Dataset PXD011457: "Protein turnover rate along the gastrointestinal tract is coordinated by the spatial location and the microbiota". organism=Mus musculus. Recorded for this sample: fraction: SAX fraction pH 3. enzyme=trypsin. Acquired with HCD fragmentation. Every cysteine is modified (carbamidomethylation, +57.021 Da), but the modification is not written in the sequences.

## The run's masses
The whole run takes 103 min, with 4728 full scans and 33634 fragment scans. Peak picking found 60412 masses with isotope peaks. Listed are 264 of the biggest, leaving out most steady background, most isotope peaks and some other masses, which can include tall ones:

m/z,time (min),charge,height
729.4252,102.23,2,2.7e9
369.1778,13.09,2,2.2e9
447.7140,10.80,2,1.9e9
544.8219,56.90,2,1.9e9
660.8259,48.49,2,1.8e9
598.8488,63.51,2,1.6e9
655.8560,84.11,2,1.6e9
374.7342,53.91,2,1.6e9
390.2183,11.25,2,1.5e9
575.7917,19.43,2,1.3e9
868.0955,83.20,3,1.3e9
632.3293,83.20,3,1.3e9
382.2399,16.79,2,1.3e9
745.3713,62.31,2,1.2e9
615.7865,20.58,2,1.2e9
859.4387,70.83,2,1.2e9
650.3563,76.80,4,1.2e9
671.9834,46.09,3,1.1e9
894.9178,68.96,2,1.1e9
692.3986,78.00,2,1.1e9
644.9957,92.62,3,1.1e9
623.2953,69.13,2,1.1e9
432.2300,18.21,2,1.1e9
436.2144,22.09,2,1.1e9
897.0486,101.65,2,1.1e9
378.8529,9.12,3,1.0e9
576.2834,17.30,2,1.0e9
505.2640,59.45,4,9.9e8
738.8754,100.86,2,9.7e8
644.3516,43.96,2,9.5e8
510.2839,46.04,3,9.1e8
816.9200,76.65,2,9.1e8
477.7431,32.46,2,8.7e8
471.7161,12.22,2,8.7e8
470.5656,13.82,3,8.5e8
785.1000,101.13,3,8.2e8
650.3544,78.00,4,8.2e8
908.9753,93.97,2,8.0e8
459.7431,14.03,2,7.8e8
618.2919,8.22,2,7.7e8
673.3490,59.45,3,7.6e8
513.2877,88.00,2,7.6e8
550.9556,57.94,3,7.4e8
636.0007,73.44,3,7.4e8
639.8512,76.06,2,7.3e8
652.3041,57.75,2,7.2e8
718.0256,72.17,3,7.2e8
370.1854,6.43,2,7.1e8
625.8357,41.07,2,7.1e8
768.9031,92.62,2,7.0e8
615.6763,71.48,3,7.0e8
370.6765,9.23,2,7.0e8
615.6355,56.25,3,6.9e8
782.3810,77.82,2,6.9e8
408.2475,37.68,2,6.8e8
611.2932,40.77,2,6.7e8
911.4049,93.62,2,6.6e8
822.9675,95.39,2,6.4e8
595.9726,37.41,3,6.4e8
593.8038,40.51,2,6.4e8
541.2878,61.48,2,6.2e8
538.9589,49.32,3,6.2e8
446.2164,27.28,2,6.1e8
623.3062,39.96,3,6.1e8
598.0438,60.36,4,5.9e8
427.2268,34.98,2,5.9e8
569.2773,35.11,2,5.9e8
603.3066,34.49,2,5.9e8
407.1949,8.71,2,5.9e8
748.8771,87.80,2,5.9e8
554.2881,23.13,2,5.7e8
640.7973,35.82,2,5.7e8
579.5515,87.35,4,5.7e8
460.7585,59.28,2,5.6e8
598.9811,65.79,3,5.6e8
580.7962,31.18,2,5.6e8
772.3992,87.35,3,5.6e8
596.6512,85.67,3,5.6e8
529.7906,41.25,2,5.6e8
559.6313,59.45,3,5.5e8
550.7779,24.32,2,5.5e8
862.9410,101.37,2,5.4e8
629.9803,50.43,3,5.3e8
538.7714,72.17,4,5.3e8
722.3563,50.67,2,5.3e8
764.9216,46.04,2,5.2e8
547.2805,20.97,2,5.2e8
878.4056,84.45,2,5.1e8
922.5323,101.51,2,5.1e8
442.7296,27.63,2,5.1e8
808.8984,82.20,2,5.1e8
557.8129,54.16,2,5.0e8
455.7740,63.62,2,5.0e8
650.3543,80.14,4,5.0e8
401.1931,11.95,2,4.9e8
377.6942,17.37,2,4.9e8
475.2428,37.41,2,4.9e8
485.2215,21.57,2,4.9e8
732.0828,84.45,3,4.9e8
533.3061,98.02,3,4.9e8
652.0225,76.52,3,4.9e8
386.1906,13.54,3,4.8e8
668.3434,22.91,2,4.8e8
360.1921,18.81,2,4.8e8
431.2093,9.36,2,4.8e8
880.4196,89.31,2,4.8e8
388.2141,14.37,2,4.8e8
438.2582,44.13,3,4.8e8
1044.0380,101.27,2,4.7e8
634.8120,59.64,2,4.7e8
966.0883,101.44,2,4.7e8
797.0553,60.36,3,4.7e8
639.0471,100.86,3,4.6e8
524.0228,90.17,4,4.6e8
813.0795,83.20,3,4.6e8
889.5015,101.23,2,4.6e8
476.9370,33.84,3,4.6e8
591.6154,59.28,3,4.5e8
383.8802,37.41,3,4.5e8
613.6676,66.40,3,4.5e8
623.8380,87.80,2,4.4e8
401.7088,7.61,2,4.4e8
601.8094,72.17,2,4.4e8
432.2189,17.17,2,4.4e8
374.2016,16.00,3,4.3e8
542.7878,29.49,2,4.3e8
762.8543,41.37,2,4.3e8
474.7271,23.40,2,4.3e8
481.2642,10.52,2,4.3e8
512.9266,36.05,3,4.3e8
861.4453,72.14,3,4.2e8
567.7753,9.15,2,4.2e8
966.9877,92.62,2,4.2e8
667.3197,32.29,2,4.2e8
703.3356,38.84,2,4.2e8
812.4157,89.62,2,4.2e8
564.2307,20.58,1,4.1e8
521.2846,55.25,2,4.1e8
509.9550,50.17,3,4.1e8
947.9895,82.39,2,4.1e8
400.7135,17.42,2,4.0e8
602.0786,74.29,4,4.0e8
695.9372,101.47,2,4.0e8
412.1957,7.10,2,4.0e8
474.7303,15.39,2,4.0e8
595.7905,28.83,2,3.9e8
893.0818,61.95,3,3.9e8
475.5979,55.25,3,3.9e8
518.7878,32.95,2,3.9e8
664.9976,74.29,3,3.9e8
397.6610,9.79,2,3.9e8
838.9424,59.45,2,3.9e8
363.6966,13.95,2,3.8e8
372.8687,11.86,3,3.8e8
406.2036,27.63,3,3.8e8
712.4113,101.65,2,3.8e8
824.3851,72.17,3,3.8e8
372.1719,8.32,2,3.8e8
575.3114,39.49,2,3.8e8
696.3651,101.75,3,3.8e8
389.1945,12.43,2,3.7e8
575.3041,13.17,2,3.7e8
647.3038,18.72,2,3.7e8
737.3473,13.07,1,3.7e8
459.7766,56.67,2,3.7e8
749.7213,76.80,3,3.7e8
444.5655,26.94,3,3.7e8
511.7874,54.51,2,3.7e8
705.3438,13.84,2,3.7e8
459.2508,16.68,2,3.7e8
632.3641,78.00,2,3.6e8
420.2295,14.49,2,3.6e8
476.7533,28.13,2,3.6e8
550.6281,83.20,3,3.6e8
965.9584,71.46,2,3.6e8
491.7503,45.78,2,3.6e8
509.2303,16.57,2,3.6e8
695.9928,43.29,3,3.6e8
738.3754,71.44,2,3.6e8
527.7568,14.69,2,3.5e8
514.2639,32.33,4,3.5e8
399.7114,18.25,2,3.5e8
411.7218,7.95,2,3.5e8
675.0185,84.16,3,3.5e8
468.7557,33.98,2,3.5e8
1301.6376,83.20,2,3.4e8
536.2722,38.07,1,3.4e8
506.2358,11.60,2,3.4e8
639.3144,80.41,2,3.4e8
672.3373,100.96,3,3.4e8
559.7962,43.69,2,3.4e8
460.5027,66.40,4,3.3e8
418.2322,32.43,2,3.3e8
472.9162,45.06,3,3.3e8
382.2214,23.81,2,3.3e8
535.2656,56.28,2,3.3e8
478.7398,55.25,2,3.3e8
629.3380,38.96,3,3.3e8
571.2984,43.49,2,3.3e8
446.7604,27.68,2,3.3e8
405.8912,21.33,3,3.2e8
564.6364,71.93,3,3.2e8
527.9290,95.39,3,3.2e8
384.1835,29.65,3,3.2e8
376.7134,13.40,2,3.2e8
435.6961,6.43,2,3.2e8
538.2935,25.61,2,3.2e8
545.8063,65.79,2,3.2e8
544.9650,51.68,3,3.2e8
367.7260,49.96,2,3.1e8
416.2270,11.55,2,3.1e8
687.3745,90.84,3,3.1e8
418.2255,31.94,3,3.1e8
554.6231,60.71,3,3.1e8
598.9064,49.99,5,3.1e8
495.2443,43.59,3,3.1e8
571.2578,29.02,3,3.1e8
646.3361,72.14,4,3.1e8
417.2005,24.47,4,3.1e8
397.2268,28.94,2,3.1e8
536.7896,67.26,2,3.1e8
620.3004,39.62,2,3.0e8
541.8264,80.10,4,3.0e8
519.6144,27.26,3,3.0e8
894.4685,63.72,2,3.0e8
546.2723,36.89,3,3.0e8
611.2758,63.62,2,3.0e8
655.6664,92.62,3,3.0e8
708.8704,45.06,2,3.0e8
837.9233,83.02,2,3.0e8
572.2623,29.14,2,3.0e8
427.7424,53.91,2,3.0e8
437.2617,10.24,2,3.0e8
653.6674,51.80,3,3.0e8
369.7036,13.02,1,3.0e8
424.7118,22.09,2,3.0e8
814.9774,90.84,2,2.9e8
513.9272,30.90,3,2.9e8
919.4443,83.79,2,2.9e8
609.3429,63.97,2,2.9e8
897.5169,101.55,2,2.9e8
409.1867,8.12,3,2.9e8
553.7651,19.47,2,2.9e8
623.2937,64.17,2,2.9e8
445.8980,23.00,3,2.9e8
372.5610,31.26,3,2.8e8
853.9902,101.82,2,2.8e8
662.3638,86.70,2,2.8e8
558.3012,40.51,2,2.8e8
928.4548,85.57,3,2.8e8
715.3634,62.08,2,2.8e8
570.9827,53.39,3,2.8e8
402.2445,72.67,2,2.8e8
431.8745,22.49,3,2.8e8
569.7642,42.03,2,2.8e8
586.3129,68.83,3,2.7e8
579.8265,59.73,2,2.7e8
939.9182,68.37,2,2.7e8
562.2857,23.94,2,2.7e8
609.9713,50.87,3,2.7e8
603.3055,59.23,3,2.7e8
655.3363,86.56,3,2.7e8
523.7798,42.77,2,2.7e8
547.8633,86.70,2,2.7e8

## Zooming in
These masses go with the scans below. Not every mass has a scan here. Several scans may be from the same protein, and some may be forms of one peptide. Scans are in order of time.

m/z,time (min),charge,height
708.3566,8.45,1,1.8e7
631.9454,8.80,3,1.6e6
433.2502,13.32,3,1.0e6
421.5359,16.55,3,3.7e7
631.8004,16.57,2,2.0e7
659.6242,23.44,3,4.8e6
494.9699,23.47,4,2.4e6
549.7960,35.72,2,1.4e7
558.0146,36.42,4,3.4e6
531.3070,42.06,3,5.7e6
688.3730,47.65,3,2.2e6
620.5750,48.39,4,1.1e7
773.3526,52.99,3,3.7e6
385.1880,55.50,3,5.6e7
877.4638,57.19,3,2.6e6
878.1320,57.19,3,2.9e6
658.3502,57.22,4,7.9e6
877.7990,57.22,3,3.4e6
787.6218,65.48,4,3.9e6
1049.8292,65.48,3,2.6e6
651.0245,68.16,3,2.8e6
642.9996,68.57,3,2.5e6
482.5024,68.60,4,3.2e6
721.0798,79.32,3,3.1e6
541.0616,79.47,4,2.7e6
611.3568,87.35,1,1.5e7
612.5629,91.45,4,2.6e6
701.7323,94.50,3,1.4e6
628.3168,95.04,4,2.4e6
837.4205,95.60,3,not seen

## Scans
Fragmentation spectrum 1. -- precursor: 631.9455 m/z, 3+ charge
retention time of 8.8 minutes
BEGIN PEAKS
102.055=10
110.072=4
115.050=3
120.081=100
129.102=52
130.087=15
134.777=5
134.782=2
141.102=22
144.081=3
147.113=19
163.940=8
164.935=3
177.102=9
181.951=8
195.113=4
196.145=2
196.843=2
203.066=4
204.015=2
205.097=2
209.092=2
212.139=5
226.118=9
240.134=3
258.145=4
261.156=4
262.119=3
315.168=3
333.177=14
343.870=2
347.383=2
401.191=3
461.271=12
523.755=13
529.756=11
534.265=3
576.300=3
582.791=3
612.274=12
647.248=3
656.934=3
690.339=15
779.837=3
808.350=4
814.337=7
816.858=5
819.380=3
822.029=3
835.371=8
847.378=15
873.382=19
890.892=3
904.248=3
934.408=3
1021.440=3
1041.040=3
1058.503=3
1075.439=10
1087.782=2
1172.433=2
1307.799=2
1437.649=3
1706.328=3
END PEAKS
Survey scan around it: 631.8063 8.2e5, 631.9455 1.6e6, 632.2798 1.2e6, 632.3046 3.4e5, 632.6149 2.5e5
Explained peaks:
- imm E, 102.055
- b(2), 115.050
- imm F, 120.081
- y(1)-H2O, 129.102
- y(1)-NH3, 130.087
- y(1), 147.113
- int GF-CO, 177.102
- int DS, 203.066
- int GF, 205.097
- y(2)-H2O, 258.145
- b(3), 262.119
- y(3)-H2O, 315.168
- y(3), 333.177
- y(7)-H2O++, 401.191
- y(4), 461.271
- y(5), 576.300
- y(6), 690.339
- y(14)-NH3++, 779.837
- y(15)-NH3++, 808.350
- y(15)++, 816.858
- y(7), 819.380
- b(9), 873.382
- y(8), 934.408
- y(9), 1021.440
- b(11), 1075.439
Suggested sequence: GGFGPRDADSDENDKGEK
Certainty: 99%
Source protein: Pumilio homolog 1 (Pum1, Q80U78)

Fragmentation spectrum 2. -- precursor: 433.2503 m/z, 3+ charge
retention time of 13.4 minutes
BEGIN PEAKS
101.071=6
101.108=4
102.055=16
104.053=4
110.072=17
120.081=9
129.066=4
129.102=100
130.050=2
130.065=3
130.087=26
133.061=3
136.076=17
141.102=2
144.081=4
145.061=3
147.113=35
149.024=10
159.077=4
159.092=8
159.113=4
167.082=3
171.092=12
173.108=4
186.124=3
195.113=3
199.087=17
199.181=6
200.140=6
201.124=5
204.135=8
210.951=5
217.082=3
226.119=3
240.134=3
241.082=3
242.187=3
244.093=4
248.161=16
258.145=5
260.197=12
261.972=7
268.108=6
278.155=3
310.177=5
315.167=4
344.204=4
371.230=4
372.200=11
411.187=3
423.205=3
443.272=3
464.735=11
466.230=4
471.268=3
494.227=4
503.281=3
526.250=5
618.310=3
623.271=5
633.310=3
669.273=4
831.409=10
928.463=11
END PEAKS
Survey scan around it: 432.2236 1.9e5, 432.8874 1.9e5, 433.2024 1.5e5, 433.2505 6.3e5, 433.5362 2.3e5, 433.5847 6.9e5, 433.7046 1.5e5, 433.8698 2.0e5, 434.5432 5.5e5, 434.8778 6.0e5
Explained peaks:
- imm K, 101.108
- imm E, 102.055
- y(1)-H2O, 129.102
- y(1)-NH3, 130.087
- y(1), 147.113
- b(2), 242.187
- y(2), 260.197
- y(3)-H2O, 371.230
- int PPTD, 411.187
- y(8)++, 464.735
- y(5), 633.310
- int PPTDEE, 669.273
- y(7), 831.409
- y(8), 928.463
Suggested sequence: LKKPPTDEELK
Certainty: 99%
Source protein: Protein DEK (Dek, Q7TNV0)

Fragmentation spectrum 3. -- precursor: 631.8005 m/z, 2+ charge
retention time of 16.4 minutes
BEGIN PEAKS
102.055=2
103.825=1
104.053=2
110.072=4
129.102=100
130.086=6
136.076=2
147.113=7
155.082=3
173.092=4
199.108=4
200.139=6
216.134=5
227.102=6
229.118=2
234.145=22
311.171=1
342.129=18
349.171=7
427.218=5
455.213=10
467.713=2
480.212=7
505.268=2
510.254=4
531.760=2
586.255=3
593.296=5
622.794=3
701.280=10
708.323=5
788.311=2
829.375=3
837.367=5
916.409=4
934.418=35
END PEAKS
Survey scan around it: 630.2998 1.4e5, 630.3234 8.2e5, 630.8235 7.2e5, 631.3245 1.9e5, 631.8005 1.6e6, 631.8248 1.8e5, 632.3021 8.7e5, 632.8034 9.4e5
Explained peaks:
- a(1), 102.055
- imm M, 104.053
- y(1)-H2O, 129.102
- y(1)-NH3, 130.086
- y(1), 147.113
- a(2), 173.092
- int PE-CO, 199.108
- int AK, 200.139
- y(2)-H2O, 216.134
- int PE, 227.102
- int DL, 229.118
- y(2), 234.145
- b(3)-H2O, 311.171
- int PED, 342.129
- y(3), 349.171
- int PEDL, 455.213
- y(8)++, 467.713
- y(4), 480.212
- y(9)++, 531.760
- int PEDLM, 586.255
- y(5), 593.296
- precursor-H2O++, 622.794
- int PEDLMD, 701.280
- y(6), 708.323
- y(7), 837.367
- y(8)-H2O, 916.409
- y(8), 934.418
Suggested sequence: EAKPEDLMDSK
Certainty: 90%
Not ruled out: EAKPDELMDSK (5%)
The evidence is split between these peptides.
Source protein: Vesicle-associated membrane protein-associated protein B (Vapb, Q9QY76)

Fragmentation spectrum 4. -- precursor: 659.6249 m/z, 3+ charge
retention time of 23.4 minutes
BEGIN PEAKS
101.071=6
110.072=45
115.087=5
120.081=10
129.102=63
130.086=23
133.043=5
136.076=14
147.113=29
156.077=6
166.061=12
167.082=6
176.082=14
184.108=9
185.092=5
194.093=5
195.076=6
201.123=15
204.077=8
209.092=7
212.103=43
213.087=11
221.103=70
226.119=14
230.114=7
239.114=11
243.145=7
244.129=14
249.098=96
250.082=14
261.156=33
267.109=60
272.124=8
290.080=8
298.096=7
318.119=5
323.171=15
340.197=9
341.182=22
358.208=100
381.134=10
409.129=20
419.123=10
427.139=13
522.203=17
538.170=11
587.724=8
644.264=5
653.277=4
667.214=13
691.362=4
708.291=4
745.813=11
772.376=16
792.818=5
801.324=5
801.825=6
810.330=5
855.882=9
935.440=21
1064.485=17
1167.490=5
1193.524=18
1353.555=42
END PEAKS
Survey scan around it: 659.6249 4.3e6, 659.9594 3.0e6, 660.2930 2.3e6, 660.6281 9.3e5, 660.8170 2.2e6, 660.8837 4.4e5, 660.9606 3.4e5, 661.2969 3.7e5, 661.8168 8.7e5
Explained peaks:
- imm Q, 101.071
- imm H, 110.072
- y(1)-H2O, 129.102
- y(1)-NH3, 130.086
- imm C(cam), 133.043
- imm Y, 136.076
- y(1), 147.113
- int PN-CO, 184.108
- int DP-CO, 185.092
- int PN, 212.103
- int DP, 213.087
- a(2), 239.114
- y(2)-H2O, 243.145
- y(2)-NH3, 244.129
- b(2)-H2O, 249.098
- y(2), 261.156
- b(2), 267.109
- int CE, 290.080
- int HC, 298.096
- y(3)-H2O, 340.197
- y(3)-NH3, 341.182
- y(3), 358.208
- b(3)-H2O, 409.129
- int CEE, 419.123
- b(3), 427.139
- b(8)-H2O++, 522.203
- b(4)-H2O, 538.170
- b(9)-H2O++, 587.724
- b(10)-H2O++, 644.264
- b(10)++, 653.277
- b(5)-H2O, 667.214
- b(11)-H2O++, 708.291
- b(13)-H2O++, 801.324
- b(13)-NH3++, 801.825
- b(13)++, 810.330
- y(14)++, 855.882
Suggested sequence: EHCEEYGRMLQADPNK
Certainty: 90%
Source protein: RNA-splicing ligase RtcB homolog (Rtcb, Q99LF4)

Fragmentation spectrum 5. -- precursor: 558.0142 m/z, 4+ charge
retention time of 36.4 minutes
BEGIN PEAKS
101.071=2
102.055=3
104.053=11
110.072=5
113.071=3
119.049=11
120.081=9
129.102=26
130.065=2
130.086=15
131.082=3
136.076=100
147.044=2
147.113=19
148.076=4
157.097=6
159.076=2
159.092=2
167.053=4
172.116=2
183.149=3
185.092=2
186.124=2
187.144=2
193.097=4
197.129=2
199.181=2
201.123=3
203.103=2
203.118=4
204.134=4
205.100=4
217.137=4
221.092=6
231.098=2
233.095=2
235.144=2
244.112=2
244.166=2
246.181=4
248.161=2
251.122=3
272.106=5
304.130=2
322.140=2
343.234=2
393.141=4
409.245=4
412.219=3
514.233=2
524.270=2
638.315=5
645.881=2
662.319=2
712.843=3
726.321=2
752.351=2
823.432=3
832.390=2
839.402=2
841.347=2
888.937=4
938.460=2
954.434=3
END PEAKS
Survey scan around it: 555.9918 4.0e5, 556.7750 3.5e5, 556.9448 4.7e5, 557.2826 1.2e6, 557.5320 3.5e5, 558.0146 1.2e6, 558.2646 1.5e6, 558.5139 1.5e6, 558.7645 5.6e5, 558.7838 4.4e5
Explained peaks:
- imm E, 102.055
- imm M, 104.053
- y(1)-H2O, 129.102
- y(1)-NH3, 130.086
- int GT-CO, 131.082
- imm Y, 136.076
- y(1), 147.113
- int GT, 159.076
- int GK, 186.124
- a(2), 193.097
- int TM-CO, 205.100
- b(2), 221.092
- int TM, 233.095
- y(2), 246.181
- b(3)-H2O, 304.130
- b(3), 322.140
- int NDY, 393.141
- y(3), 409.245
- y(7)++, 412.219
- y(4), 524.270
- y(5), 638.315
- y(7), 823.432
- y(13)++, 832.390
- y(14)++, 888.937
- y(8), 938.460
Suggested sequence: YGTMIYRNYEN[Deamidated]GKNDYVK
Certainty: 95%
Source protein: Glutathione S-transferase P 2 (Gstp2, P46425)

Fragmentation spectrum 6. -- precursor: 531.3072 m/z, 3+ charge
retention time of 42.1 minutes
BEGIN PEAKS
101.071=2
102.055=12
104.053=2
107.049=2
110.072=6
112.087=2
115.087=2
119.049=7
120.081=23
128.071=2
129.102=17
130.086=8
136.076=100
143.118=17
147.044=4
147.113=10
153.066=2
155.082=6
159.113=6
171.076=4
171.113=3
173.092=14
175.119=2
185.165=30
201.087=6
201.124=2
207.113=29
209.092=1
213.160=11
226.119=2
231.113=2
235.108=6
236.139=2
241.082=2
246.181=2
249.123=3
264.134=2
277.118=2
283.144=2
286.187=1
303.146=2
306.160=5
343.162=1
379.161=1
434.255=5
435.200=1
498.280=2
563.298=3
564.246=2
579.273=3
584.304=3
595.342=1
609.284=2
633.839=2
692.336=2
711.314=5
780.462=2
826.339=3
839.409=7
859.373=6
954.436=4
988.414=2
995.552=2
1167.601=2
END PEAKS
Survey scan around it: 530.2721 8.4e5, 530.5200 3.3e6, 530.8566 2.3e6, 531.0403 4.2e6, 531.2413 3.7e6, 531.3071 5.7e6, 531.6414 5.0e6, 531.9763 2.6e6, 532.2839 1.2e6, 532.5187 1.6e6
Explained peaks:
- imm F, 120.081
- y(1)-H2O, 129.102
- y(1)-NH3, 130.086
- y(1), 147.113
- a(2), 185.165
- b(2), 213.160
- y(2), 246.181
- y(10)++, 498.280
- y(12)++, 584.304
- y(5), 595.342
- y(13)++, 633.839
- y(7), 780.462
- y(10), 995.552
- y(12), 1167.601
Suggested sequence: LVLVGDGGTGKTTFVK
Certainty: 99%
Source protein: GTP-binding nuclear protein Ran (Ran, P62827)

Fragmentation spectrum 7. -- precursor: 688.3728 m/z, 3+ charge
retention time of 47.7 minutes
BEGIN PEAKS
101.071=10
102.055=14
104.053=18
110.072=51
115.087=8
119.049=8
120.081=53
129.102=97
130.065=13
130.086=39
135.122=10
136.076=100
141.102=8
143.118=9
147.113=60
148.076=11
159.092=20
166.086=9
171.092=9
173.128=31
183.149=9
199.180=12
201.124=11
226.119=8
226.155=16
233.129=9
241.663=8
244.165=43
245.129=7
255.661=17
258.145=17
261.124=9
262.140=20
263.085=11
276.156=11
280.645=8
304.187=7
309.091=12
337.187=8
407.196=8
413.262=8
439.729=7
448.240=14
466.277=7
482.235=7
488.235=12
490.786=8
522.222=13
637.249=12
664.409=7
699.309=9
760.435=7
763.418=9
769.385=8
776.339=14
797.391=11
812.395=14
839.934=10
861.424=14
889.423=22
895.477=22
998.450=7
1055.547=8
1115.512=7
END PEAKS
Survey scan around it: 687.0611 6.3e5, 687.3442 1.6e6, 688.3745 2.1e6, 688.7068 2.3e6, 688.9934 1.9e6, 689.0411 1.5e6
Explained peaks:
- imm E, 102.055
- imm H, 110.072
- imm F, 120.081
- y(1)-H2O, 129.102
- y(1)-NH3, 130.086
- y(1), 147.113
- int GAP, 226.119
- y(2)-H2O, 226.155
- y(2), 244.165
- b(5)++, 255.661
- b(6)++, 304.187
- b(4), 413.262
- b(9)-NH3++, 439.729
- b(9)++, 448.240
- y(6), 664.409
- b(8)-H2O, 763.418
- b(15)++, 797.391
- b(9), 895.477
- y(9), 1055.547
Suggested sequence: KRGAPPSSNIEDFHGLLPK
Certainty: 99%
Source protein: Matrin-3 (Matr3, Q8K310)

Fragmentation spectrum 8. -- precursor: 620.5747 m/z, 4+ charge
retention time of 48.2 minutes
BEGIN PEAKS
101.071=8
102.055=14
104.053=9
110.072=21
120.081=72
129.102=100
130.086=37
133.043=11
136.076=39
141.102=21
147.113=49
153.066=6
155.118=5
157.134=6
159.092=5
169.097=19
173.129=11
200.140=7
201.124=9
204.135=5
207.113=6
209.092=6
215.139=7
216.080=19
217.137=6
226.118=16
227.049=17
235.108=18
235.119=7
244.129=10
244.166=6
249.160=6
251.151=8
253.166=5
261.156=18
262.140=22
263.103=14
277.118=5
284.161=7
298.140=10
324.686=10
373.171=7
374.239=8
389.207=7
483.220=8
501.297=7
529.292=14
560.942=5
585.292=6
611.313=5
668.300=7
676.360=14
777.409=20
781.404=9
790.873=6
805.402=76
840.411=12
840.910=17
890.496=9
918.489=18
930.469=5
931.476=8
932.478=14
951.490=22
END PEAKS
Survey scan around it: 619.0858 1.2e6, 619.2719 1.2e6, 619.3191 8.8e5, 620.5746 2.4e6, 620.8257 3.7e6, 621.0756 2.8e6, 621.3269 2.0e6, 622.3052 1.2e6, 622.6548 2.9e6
Explained peaks:
- imm E, 102.055
- imm H, 110.072
- imm F, 120.081
- y(1)-H2O, 129.102
- y(1)-NH3, 130.086
- imm C(cam), 133.043
- y(1), 147.113
- y(2)-NH3, 244.129
- b(2)-NH3, 253.166
- y(2), 261.156
- int PAE, 298.140
- y(3), 374.239
- int PAENA, 483.220
- a(4), 501.297
- b(4), 529.292
- int PAENAK, 611.313
- b(5), 676.360
- a(6), 777.409
- y(14)++, 781.404
- b(6), 805.402
- a(7), 890.496
- b(7), 918.489
- b(16)-H2O++, 930.469
- y(8), 951.490
Suggested sequence: LRCVFELPAENAKPHDVEINK
Certainty: 90%
Source protein: Vesicle-associated membrane protein-associated protein B (Vapb, Q9QY76)

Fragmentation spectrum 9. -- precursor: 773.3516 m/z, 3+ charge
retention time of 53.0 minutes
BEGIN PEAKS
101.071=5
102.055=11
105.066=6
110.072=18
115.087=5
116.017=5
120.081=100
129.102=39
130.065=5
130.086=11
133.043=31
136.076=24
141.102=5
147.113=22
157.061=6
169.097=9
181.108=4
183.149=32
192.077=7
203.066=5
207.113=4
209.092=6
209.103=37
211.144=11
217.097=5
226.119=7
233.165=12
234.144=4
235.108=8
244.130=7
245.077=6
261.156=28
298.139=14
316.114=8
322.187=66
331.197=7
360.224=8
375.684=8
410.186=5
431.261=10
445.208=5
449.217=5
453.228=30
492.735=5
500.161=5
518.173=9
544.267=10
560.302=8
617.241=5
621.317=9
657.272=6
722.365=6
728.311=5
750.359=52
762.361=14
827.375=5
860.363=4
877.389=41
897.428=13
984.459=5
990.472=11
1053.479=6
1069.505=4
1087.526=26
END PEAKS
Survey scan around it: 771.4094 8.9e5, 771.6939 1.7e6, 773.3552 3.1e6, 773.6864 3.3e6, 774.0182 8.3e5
Explained peaks:
- imm E, 102.055
- imm H, 110.072
- imm F, 120.081
- y(1)-H2O, 129.102
- y(1)-NH3, 130.086
- imm C(cam), 133.043
- int PA-CO, 141.102
- y(1), 147.113
- int PA, 169.097
- a(2), 181.108
- int PL-CO, 183.149
- int N[Deamidated]S, 203.066
- int FS-CO, 207.113
- b(2), 209.103
- int PL, 211.144
- int FS-H2O, 217.097
- int FS, 235.108
- y(2)-NH3, 244.130
- int DE, 245.077
- y(2), 261.156
- int PAE, 298.139
- int DEA, 316.114
- b(3), 322.187
- y(3), 360.224
- b(7)++, 375.684
- y(4), 431.261
- int PAEF, 445.208
- b(8)++, 449.217
- b(4), 453.228
- b(9)++, 492.735
- y(10)++, 544.267
- y(5), 560.302
- b(6), 621.317
- int PLN[Deamidated]SDE, 657.272
- a(7), 722.365
- b(7), 750.359
- y(7), 762.361
- y(8)-NH3, 860.363
- y(8), 877.389
- b(8), 897.428
- b(9), 984.459
- y(9), 990.472
- b(10)-H2O, 1053.479
- y(10), 1087.526
Suggested sequence: AHIMPAEFSSCPLN[Deamidated]SDEAVNK
Certainty: 99%
Source protein: Ester hydrolase C11orf54 homolog (Q91V76)

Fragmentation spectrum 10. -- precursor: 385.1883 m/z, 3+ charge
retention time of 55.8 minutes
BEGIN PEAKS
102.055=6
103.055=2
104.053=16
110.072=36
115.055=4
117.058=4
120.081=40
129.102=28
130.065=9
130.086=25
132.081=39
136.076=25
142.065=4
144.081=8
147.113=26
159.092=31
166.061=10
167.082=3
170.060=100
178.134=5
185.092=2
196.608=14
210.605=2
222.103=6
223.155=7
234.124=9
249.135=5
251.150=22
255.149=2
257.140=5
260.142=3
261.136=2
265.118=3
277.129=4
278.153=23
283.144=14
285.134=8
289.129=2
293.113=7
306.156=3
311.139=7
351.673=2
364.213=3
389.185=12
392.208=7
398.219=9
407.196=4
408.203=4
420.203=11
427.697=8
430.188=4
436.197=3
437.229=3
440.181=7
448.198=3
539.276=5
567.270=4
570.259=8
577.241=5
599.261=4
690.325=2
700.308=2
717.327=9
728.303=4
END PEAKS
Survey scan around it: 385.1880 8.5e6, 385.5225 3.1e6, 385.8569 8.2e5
Explained peaks:
- imm E, 102.055
- imm M, 104.053
- imm H, 110.072
- imm F, 120.081
- y(1)-H2O, 129.102
- y(1)-NH3, 130.086
- imm Y, 136.076
- y(1), 147.113
- imm W, 159.092
- y(2)-H2O, 260.142
- y(2), 278.153
- y(3)-H2O, 389.185
- int LHF, 398.219
- y(3), 407.196
- y(6)++, 427.697
- b(3), 437.229
- int FYE, 440.181
- int HFY, 448.198
- y(4), 570.259
- int HFYE, 577.241
- y(5), 717.327
Suggested sequence: WLHFYEMK
Certainty: 99%
Source protein: Ester hydrolase C11orf54 homolog (Q91V76)

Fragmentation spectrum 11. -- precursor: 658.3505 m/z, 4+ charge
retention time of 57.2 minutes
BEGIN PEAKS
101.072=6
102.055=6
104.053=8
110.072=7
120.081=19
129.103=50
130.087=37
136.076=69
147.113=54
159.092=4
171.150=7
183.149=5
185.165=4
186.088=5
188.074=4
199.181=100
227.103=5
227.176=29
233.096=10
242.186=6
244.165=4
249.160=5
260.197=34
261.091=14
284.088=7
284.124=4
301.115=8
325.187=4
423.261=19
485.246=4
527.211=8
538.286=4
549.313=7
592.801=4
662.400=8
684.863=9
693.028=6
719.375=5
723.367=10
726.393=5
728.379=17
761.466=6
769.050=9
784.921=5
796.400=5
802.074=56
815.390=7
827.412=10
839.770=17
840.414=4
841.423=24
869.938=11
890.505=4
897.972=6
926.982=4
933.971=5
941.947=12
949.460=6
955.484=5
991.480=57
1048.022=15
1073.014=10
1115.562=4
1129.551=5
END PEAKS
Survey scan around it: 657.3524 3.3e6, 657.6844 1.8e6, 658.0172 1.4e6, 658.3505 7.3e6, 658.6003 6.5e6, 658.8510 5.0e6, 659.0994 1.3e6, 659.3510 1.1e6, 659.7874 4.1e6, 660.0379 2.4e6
Explained peaks:
- imm Q, 101.072
- imm E, 102.055
- y(1)-H2O, 129.103
- y(1)-NH3, 130.087
- imm Y, 136.076
- y(1), 147.113
- int GQ, 186.088
- a(2), 199.181
- int PE, 227.103
- b(2), 227.176
- y(2)-H2O, 242.186
- y(2), 260.197
- int PEG, 284.124
- int GQD, 301.115
- y(3), 423.261
- int VNDR, 485.246
- int PEGQD, 527.211
- y(4), 538.286
- y(6), 723.367
- y(20)+++, 769.050
- y(21)+++, 802.074
- y(22)+++, 839.770
- y(8), 949.460
Suggested sequence: IIVNDRQLACARIASPEGQDYLK
Certainty: 90%
Source protein: RNA-splicing ligase RtcB homolog (Rtcb, Q99LF4)

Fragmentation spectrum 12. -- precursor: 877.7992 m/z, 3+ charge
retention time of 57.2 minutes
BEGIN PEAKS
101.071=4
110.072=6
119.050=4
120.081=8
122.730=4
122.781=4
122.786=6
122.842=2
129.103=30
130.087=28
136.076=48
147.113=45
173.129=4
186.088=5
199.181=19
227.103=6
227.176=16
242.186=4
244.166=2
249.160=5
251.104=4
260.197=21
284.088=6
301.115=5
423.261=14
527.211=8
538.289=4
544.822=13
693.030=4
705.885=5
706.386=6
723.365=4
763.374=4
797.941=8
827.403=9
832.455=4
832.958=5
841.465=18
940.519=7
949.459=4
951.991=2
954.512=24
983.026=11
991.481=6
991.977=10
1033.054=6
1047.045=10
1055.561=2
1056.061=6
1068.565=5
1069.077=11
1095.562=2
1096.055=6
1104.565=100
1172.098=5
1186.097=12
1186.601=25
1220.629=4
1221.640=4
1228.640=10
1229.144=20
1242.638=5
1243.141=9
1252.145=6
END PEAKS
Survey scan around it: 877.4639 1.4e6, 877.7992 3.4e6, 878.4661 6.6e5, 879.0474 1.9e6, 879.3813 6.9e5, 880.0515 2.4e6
Explained peaks:
- imm Q, 101.071
- y(1)-H2O, 129.103
- y(1)-NH3, 130.087
- imm Y, 136.076
- y(1), 147.113
- int GQ, 186.088
- a(2), 199.181
- int PE, 227.103
- b(2), 227.176
- y(2)-H2O, 242.186
- y(2), 260.197
- int GQD, 301.115
- y(3), 423.261
- int PEGQD, 527.211
- y(4), 538.289
- b(12)++, 705.885
- b(12)++ 13C, 706.386
- y(6), 723.365
- b(14)++, 797.941
- b(15)-H2O++, 832.455
- b(15)-NH3++, 832.958
- b(15)++, 841.465
- y(8), 949.459
- b(17)++, 954.512
- b(18)++, 983.026
- b(19)++, 1047.045
- b(20)-H2O++, 1095.562
- y(19)++, 1096.055
- b(20)++, 1104.565
- b(21)++, 1186.097
- b(21)++ 13C, 1186.601
- y(11), 1220.629
- y(11) 13C, 1221.640
- b(22)++, 1242.638
- b(22)++ 13C, 1243.141
Suggested sequence: IIVNDRQLACARIASPEGQDYLK via the M+1 peak
Certainty: 99%
Source protein: RNA-splicing ligase RtcB homolog (Rtcb, Q99LF4)

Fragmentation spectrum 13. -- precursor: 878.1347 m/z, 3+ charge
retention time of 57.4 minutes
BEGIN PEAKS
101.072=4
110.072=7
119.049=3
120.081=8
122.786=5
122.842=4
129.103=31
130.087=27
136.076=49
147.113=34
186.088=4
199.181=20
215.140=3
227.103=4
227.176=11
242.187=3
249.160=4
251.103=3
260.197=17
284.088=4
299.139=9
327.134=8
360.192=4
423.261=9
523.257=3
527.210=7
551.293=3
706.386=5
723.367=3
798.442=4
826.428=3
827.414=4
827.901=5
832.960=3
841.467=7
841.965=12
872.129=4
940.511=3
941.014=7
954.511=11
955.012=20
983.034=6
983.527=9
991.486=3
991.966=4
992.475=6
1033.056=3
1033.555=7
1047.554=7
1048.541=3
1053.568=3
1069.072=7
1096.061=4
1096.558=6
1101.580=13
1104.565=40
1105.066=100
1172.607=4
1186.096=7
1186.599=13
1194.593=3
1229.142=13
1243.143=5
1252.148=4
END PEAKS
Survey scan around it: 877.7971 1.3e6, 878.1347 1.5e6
Explained peaks:
- imm Q, 101.072
- y(1)-H2O, 129.103
- y(1)-NH3, 130.087
- imm Y, 136.076
- y(1), 147.113
- a(2), 199.181
- b(2), 227.176
- y(2)-H2O, 242.187
- y(2), 260.197
- y(3), 423.261
- int PEGQD, 527.210
- y(6), 723.367
- b(15)++, 841.467
- b(15)++ 13C, 841.965
- b(17)++, 954.511
- b(17)++ 13C, 955.012
- y(19)++, 1096.061
- y(19)++ 13C, 1096.558
- b(20)++, 1104.565
- b(20)++ 13C, 1105.066
- b(21)++, 1186.096
- b(21)++ 13C, 1186.599
Suggested sequence: IIVNDRQLACARIASPEGQDYLK via the M+2 peak
Certainty: 70%
Not ruled out: IIVN[Deamidated]DRQLACARIASPEGQDYLK via the M+1 peak (15%)
The 1 Da shift has two readings: isotope or deamidation.
Source protein: RNA-splicing ligase RtcB homolog (Rtcb, Q99LF4)

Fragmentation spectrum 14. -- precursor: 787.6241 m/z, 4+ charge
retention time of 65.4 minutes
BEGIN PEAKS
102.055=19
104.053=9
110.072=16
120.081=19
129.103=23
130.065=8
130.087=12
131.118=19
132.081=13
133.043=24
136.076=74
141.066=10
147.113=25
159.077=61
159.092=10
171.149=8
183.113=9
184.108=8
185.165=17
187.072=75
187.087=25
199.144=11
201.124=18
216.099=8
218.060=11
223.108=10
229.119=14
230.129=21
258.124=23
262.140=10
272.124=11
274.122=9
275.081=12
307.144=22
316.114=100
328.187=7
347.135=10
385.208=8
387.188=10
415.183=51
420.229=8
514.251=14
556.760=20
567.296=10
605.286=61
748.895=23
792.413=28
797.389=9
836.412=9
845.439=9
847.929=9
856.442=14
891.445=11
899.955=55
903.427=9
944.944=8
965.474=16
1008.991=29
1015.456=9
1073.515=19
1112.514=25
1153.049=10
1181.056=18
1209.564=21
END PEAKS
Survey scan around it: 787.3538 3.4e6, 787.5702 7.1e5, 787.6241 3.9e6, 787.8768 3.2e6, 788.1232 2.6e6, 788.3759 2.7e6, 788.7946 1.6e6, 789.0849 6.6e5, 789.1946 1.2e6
Explained peaks:
- imm E, 102.055
- imm M, 104.053
- imm F, 120.081
- y(1)-H2O, 129.103
- y(1)-NH3, 130.087
- imm C(cam), 133.043
- imm Y, 136.076
- y(1), 147.113
- a(2), 159.077
- int VV-CO, 171.149
- b(2), 187.072
- int VV, 199.144
- int EV-CO, 201.124
- int SQ, 216.099
- int CG, 218.060
- int EV, 229.119
- int LC, 274.122
- int CGG, 275.081
- b(3), 316.114
- int EVV, 328.187
- a(4), 387.188
- b(4), 415.183
- b(5), 514.251
- y(12)++, 748.895
- y(13)++, 792.413
- y(14)-NH3++, 847.929
- y(14)++, 856.442
- y(15)-NH3++, 891.445
- y(15)++, 899.955
- y(16)++, 965.474
- y(17)++, 1008.991
- y(18)++, 1073.515
- y(21)++, 1181.056
Suggested sequence: DAEVVLCGGTESMSQSPYCVRNVRFGTK
Certainty: 90%
Source protein: 3-ketoacyl-CoA thiolase, mitochondrial (Acaa2, Q8BWT1)
Likely interfering peptide: YSNPPSMTEFLCK [z=2] - y(2) 307.144, y(3) 420.229, y(4) 567.296, y(6) 797.389, y(8) 1015.456, y(9) 1112.514, y(10) 1209.564

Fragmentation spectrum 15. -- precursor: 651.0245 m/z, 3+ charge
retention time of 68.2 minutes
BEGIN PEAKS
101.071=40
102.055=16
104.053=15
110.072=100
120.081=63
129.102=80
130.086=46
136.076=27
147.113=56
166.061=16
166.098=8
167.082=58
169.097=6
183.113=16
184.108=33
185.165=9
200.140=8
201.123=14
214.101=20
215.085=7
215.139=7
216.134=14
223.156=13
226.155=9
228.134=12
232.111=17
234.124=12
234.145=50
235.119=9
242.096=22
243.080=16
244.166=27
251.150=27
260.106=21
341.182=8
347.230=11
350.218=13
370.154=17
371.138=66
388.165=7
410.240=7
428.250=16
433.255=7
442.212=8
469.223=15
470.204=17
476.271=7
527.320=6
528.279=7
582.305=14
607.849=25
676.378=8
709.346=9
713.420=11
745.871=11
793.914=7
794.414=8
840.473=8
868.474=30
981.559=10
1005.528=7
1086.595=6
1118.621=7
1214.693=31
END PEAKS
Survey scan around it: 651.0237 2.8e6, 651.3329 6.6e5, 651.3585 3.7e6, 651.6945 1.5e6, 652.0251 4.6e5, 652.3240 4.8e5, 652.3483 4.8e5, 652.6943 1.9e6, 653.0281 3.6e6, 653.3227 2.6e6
Explained peaks:
- a(1), 101.071
- imm E, 102.055
- imm M, 104.053
- imm H, 110.072
- y(1)-H2O, 129.102
- y(1)-NH3, 130.086
- y(1), 147.113
- int PA, 169.097
- int LS-H2O, 183.113
- int QV-CO, 200.140
- int LS, 201.123
- y(2)-H2O, 216.134
- int LH-CO, 223.156
- int QV, 228.134
- a(2), 232.111
- y(2), 234.145
- int HP, 235.119
- b(2)-H2O, 242.096
- b(2)-NH3, 243.080
- int LH, 251.150
- b(2), 260.106
- y(3), 347.230
- int VLH, 350.218
- b(3)-H2O, 370.154
- b(3)-NH3, 371.138
- b(3), 388.165
- y(7)++, 410.240
- b(4)-H2O, 469.223
- b(4)-NH3, 470.204
- y(4), 476.271
- b(5)-H2O, 582.305
- y(11)++, 607.849
- y(12)++, 676.378
- b(14)-H2O++, 793.914
- b(14)-NH3++, 794.414
- y(11), 1214.693
Suggested sequence: QMQVLHPAARMLVELSK
Certainty: 99%
Source protein: T-complex protein 1 subunit delta (Cct4, P80315)

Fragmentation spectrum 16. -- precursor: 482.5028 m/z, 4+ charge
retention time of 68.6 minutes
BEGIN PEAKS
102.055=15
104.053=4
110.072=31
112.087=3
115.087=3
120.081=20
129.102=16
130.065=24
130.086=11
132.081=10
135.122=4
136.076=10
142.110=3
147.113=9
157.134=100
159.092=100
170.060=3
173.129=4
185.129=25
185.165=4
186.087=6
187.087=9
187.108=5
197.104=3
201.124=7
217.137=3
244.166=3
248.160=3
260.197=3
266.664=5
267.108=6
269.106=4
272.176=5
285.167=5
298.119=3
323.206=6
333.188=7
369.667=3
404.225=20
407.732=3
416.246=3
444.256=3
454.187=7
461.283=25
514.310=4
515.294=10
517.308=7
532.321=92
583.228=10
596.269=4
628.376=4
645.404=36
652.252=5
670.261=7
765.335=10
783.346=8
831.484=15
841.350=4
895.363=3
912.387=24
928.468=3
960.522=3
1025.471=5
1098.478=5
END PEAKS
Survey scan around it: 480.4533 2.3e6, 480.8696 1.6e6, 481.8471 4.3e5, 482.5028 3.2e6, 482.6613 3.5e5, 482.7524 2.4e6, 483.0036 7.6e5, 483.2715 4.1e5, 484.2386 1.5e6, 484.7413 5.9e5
Explained peaks:
- imm E, 102.055
- imm M, 104.053
- imm H, 110.072
- imm R-NH3, 112.087
- y(1)-H2O, 129.102
- y(1)-NH3, 130.086
- y(1), 147.113
- a(2), 157.134
- imm W, 159.092
- int SL-CO, 173.129
- b(2), 185.129
- int AN, 186.087
- int SL, 201.124
- y(2), 248.160
- y(5)++, 266.664
- int HE, 267.108
- int MH, 269.106
- int AGR, 285.167
- y(6)++, 323.206
- y(7)-NH3++, 407.732
- y(7)++, 416.246
- y(4)-NH3, 444.256
- int ANMH, 454.187
- y(4), 461.283
- y(5)-H2O, 514.310
- y(5)-NH3, 515.294
- y(5), 532.321
- y(6)-NH3, 628.376
- y(6), 645.404
- y(7), 831.484
- y(8), 960.522
Suggested sequence: ALANMHESLEWLAGRTK
Certainty: 99%
Source protein: Exocyst complex component 4 (Exoc4, O35382)

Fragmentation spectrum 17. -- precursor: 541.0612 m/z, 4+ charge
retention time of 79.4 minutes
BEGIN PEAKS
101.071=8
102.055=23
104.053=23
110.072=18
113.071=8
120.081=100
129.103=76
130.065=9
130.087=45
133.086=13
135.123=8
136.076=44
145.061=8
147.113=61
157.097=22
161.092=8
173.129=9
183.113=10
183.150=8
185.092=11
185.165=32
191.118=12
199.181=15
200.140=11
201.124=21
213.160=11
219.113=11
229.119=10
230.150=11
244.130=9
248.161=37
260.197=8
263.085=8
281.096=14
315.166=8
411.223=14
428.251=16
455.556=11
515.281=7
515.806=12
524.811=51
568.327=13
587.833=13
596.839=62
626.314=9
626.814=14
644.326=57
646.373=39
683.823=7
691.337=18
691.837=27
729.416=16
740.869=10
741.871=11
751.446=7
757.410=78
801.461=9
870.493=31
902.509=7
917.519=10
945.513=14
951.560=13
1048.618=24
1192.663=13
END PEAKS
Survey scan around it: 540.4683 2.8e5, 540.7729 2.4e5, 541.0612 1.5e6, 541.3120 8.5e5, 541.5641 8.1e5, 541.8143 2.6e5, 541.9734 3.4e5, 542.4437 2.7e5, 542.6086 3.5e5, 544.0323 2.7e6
Explained peaks:
- imm E, 102.055
- y(1)-H2O, 129.103
- y(1)-NH3, 130.087
- imm Y, 136.076
- int GS, 145.061
- y(1), 147.113
- int VG, 157.097
- int IS-CO, 173.129
- int IS-H2O, 183.113
- int SP, 185.092
- int LV-CO, 185.165
- int IS, 201.124
- int LV, 213.160
- y(2)-H2O, 230.150
- int VGS, 244.130
- y(2), 248.161
- b(3), 315.166
- y(3), 411.223
- b(4), 428.251
- b(5), 515.281
- y(9)-H2O++, 515.806
- y(9)++, 524.811
- y(10)++, 568.327
- y(11)-H2O++, 587.833
- y(11)++, 596.839
- b(6)-H2O, 626.314
- b(6), 644.326
- y(12)++, 646.373
- a(7), 729.416
- y(6), 751.446
- b(7), 757.410
- b(8), 870.493
- y(8), 951.560
- y(9), 1048.618
- y(11), 1192.663
Suggested sequence: KGEISELLVGSPSIRALYTK
Certainty: 99%
Source protein: BSD domain-containing protein 1 (Bsdc1, Q80Y55)

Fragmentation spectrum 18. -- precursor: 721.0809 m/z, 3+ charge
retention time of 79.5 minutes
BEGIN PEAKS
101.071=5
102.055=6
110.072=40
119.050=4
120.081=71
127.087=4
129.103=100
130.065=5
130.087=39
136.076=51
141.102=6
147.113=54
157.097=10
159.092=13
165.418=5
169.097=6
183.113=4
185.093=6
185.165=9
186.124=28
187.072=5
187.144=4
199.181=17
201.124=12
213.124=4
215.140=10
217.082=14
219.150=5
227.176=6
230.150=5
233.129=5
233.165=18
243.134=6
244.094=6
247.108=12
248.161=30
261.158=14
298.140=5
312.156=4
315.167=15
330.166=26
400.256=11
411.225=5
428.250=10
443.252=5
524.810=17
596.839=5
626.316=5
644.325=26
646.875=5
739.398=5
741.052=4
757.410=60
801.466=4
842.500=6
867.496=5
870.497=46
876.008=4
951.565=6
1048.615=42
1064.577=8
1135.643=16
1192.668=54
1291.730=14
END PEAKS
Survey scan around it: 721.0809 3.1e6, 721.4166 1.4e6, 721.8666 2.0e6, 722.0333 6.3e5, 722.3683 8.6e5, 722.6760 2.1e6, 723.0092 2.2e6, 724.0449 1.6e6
Same neutral mass as scan 17, in a different charge state and at about the same time. Shared peaks include scan 17's y(1), y(2), y(3), y(8), y(9), y(9)++, y(11) and y(11)++.
Explained peaks:
- imm E, 102.055
- y(1)-H2O, 129.103
- y(1)-NH3, 130.087
- imm Y, 136.076
- y(1), 147.113
- int VG, 157.097
- b(2)-NH3, 169.097
- int IS-H2O, 183.113
- int SP, 185.093
- b(2), 186.124
- int GE, 187.072
- int LL-CO, 199.181
- int IS, 201.124
- int EI-CO, 215.140
- int SE, 217.082
- int LL, 227.176
- y(2)-H2O, 230.150
- int EI, 243.134
- y(2), 248.161
- b(3)-NH3, 298.140
- int EIS-H2O, 312.156
- b(3), 315.167
- int EIS, 330.166
- a(4), 400.256
- y(3), 411.225
- b(4), 428.250
- int ISEL, 443.252
- y(9)++, 524.810
- y(11)++, 596.839
- b(6)-H2O, 626.316
- b(6), 644.325
- b(7)-H2O, 739.398
- b(7), 757.410
- a(8), 842.500
- y(16)++, 867.496
- b(8), 870.497
- b(17)++, 876.008
- y(8), 951.565
- y(9), 1048.615
- y(10), 1135.643
- y(11), 1192.668
- y(12), 1291.730
Suggested sequence: KGEISELLVGSPSIRALYTK
Certainty: 99%
Source protein: BSD domain-containing protein 1 (Bsdc1, Q80Y55)

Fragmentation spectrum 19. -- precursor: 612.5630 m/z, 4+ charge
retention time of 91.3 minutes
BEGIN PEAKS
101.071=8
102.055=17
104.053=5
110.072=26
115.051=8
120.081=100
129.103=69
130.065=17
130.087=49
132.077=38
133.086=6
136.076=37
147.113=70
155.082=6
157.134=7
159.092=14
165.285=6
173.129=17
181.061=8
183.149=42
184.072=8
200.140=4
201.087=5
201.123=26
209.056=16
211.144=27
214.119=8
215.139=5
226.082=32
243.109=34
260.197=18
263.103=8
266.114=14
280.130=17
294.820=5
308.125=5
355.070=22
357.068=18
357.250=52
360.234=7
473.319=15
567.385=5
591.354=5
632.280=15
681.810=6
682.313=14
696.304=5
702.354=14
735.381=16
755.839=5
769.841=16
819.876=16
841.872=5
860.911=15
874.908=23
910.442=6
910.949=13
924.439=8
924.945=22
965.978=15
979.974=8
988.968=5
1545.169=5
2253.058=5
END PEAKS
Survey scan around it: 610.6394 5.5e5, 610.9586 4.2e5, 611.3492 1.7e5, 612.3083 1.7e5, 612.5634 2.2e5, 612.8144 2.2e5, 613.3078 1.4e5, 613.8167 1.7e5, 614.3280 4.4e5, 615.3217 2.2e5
Explained peaks:
- imm Q, 101.071
- imm E, 102.055
- imm F, 120.081
- y(1)-H2O, 129.103
- y(1)-NH3, 130.087
- y(1), 147.113
- imm W, 159.092
- b(2)-NH3, 226.082
- b(2), 243.109
- y(2), 260.197
- y(3), 357.250
- y(5), 567.385
- y(17)+++, 702.354
- y(18)+++, 735.381
Suggested sequence: NQVGDENWRRFSDQFPLPLK via the M+1 peak
Certainty: 90%
Source protein: Transportin-1 (Tnpo1, Q8BFY9)

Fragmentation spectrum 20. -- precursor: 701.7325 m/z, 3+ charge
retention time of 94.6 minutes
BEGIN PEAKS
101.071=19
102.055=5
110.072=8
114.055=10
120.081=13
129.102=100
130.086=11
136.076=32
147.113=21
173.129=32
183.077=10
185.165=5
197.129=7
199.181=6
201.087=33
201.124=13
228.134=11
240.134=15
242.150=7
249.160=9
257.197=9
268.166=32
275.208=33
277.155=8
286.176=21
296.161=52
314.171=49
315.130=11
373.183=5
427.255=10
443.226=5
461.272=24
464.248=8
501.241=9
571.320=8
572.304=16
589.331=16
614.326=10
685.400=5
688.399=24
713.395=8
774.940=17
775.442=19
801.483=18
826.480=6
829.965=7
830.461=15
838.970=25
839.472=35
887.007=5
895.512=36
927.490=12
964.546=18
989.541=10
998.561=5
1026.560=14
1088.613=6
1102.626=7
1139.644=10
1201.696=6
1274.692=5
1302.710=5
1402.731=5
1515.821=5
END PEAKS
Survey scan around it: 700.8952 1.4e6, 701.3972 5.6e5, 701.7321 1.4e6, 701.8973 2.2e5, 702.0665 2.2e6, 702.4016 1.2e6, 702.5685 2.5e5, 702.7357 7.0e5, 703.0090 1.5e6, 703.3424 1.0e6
Explained peaks:
- imm Q, 101.071
- imm E, 102.055
- b(1), 114.055
- y(1)-H2O, 129.102
- y(1)-NH3, 130.086
- imm Y, 136.076
- y(1), 147.113
- int SL-CO, 173.129
- b(2)-H2O, 183.077
- b(2), 201.087
- int SL, 201.124
- int VQ, 228.134
- int LQ, 242.150
- int LY-CO, 249.160
- y(2)-H2O, 257.197
- y(2), 275.208
- int LY, 277.155
- a(3), 286.176
- b(3)-H2O, 296.161
- b(3), 314.171
- int QGE, 315.130
- int SER, 373.183
- b(4), 427.255
- int QGEK, 443.226
- y(4), 461.272
- b(8)++, 464.248
- int QSER, 501.241
- y(5)-H2O, 571.320
- y(5)-NH3, 572.304
- y(5), 589.331
- y(6), 688.399
- y(13)++, 774.940
- y(13)++ 13C, 775.442
- y(7), 801.483
- y(14)-H2O++, 829.965
- y(14)-NH3++, 830.461
- y(14)++, 838.970
- y(14)++ 13C, 839.472
- y(15)-NH3++, 887.007
- y(15)++, 895.512
- b(8), 927.490
- y(8), 964.546
- a(9), 998.561
- b(9), 1026.560
- b(10), 1139.644
- b(11), 1302.710
Suggested sequence: [Acetyl]-ASLLQSERVLYLVQGEKK
Certainty: 99%
Source protein: Dynactin subunit 4 (Dctn4, Q8CBY8)

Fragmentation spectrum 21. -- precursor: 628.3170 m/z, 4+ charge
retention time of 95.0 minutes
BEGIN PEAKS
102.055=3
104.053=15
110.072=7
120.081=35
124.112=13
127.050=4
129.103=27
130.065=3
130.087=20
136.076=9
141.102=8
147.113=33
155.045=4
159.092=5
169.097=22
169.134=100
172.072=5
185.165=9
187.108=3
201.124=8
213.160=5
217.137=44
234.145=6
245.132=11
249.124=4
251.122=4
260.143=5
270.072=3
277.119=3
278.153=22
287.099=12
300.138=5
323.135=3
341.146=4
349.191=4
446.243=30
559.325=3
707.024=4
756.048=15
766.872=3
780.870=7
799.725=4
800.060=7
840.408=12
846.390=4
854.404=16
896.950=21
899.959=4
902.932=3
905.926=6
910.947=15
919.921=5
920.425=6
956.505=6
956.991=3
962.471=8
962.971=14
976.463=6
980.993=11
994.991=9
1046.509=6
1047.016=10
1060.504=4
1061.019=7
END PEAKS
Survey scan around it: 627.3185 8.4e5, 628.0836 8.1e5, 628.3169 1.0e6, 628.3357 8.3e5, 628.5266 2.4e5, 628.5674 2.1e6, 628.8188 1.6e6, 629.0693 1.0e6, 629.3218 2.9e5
Explained peaks:
- imm E, 102.055
- imm M, 104.053
- imm F, 120.081
- y(1)-H2O, 129.103
- y(1)-NH3, 130.087
- y(1), 147.113
- int GGG, 172.072
- a(2), 217.137
- b(2), 245.132
- y(2)-H2O, 260.143
- y(2), 278.153
- int PAM, 300.138
- y(3), 349.191
- y(4), 446.243
- y(5), 559.325
- y(20)+++, 707.024
- y(21)+++, 756.048
- y(22)+++, 799.725
- y(22)+++ 13C, 800.060
- b(17)++, 902.932
- b(18)++, 976.463
Suggested sequence: LMFEELRNACRGGGVGGFLPAMK
Certainty: 90%
Source protein: RNA-splicing ligase RtcB homolog (Rtcb, Q99LF4)

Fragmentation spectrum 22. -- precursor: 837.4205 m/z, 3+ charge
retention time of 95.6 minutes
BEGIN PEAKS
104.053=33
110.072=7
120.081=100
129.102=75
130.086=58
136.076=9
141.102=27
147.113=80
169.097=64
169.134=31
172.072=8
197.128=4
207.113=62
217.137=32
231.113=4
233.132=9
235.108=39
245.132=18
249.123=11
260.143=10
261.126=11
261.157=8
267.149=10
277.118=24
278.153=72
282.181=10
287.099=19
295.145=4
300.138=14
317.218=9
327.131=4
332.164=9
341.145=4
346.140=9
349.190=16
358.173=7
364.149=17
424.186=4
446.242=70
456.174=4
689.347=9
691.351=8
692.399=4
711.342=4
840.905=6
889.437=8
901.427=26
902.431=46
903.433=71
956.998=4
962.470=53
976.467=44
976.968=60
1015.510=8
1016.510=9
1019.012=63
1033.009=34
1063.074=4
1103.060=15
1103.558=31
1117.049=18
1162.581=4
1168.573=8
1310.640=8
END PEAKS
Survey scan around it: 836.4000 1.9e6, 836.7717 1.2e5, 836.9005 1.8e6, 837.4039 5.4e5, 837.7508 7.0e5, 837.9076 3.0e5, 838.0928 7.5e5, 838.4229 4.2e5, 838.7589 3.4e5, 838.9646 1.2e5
The same neutral mass as scan 21, in a different charge state. Recurring here: scan 21's b(2), b(18)++, y(1), y(2), y(3) and y(4).
Explained peaks:
- imm M, 104.053
- imm F, 120.081
- y(1)-H2O, 129.102
- y(1)-NH3, 130.086
- int PA-CO, 141.102
- y(1), 147.113
- int PA, 169.097
- int GGG, 172.072
- a(2), 217.137
- b(2), 245.132
- int FE-CO, 249.123
- y(2)-H2O, 260.143
- y(2)-NH3, 261.126
- int FE, 277.118
- y(2), 278.153
- int LPA, 282.181
- int PAM, 300.138
- y(3)-NH3, 332.164
- y(3), 349.190
- y(4), 446.242
- b(18)++, 976.467
- b(18)++ 13C, 976.968
- b(8)-H2O, 1015.510
- b(8)-H2O 13C, 1016.510
- b(19)++, 1033.009
- b(21)++, 1117.049
Suggested sequence: LMFEELRNACRGGGVGGFLPAMK
Certainty: 90%
Source protein: RNA-splicing ligase RtcB homolog (Rtcb, Q99LF4)
Likely interfering peptide: SFEFFLPDNEEGLK [z=2] - b(2) 235.108, y(3) 317.218, b(3) 364.149, y(6) 689.347, y(8) 901.427

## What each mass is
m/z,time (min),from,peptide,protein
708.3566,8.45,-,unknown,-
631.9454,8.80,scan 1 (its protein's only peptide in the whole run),GGFGPRDADSDENDKGEK,Pum1 (rests on one peptide)
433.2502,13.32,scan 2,LKKPPTDEELK,Dek
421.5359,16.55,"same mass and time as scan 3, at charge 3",EAKPEDLMDSK,Vapb
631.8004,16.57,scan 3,EAKPEDLMDSK,Vapb
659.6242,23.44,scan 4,EHCEEYGRMLQADPNK,Rtcb
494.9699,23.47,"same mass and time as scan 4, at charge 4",EHCEEYGRMLQADPNK,Rtcb
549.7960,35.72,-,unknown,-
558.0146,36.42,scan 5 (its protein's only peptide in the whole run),YGTMIYRNYEN[Deamidated]GKNDYVK,Gstp2 (rests on one peptide)
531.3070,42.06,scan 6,LVLVGDGGTGKTTFVK,Ran
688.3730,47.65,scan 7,KRGAPPSSNIEDFHGLLPK,Matr3
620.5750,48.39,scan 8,LRCVFELPAENAKPHDVEINK,Vapb
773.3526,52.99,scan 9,AHIMPAEFSSCPLN[Deamidated]SDEAVNK,Ester hydrolase C11orf54 homolog (Q91V76)
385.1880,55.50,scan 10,WLHFYEMK,Ester hydrolase C11orf54 homolog (Q91V76)
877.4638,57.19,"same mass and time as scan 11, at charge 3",IIVNDRQLACARIASPEGQDYLK,Rtcb
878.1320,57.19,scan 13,IIVNDRQLACARIASPEGQDYLK via the M+2 peak (uncertain),Rtcb
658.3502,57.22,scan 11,IIVNDRQLACARIASPEGQDYLK,Rtcb
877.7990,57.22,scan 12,IIVNDRQLACARIASPEGQDYLK via the M+1 peak,Rtcb
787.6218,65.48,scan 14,DAEVVLCGGTESMSQSPYCVRNVRFGTK,Acaa2
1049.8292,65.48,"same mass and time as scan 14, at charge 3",DAEVVLCGGTESMSQSPYCVRNVRFGTK,Acaa2
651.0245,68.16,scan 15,QMQVLHPAARMLVELSK,Cct4
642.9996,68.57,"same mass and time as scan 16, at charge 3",ALANMHESLEWLAGRTK,Exoc4
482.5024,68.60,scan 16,ALANMHESLEWLAGRTK,Exoc4
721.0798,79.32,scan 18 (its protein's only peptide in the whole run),KGEISELLVGSPSIRALYTK,Bsdc1 (rests on one peptide)
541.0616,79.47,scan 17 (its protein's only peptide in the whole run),KGEISELLVGSPSIRALYTK,Bsdc1 (rests on one peptide)
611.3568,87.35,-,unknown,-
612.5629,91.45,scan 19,NQVGDENWRRFSDQFPLPLK via the M+1 peak,Tnpo1
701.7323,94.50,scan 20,[Acetyl]-ASLLQSERVLYLVQGEKK,Dctn4
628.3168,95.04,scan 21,LMFEELRNACRGGGVGGFLPAMK,Rtcb
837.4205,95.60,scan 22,LMFEELRNACRGGGVGGFLPAMK,Rtcb

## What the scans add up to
- Scans 3 and 8: 2 peptides of Vesicle-associated membrane protein-associated protein B (Vapb, Q9QY76). These scans cover residues 108-139 of its 243 residues.
- Scans 4, 11, 12, 13, 21 and 22: 3 peptides of RNA-splicing ligase RtcB homolog (Rtcb, Q99LF4). These scans cover residues 45-67, 191-206 and 286-308 of its 505 residues.
- Scans 9 and 10: 2 peptides of Ester hydrolase C11orf54 homolog (Q91V76). These scans cover residues 216-244 of its 315 residues.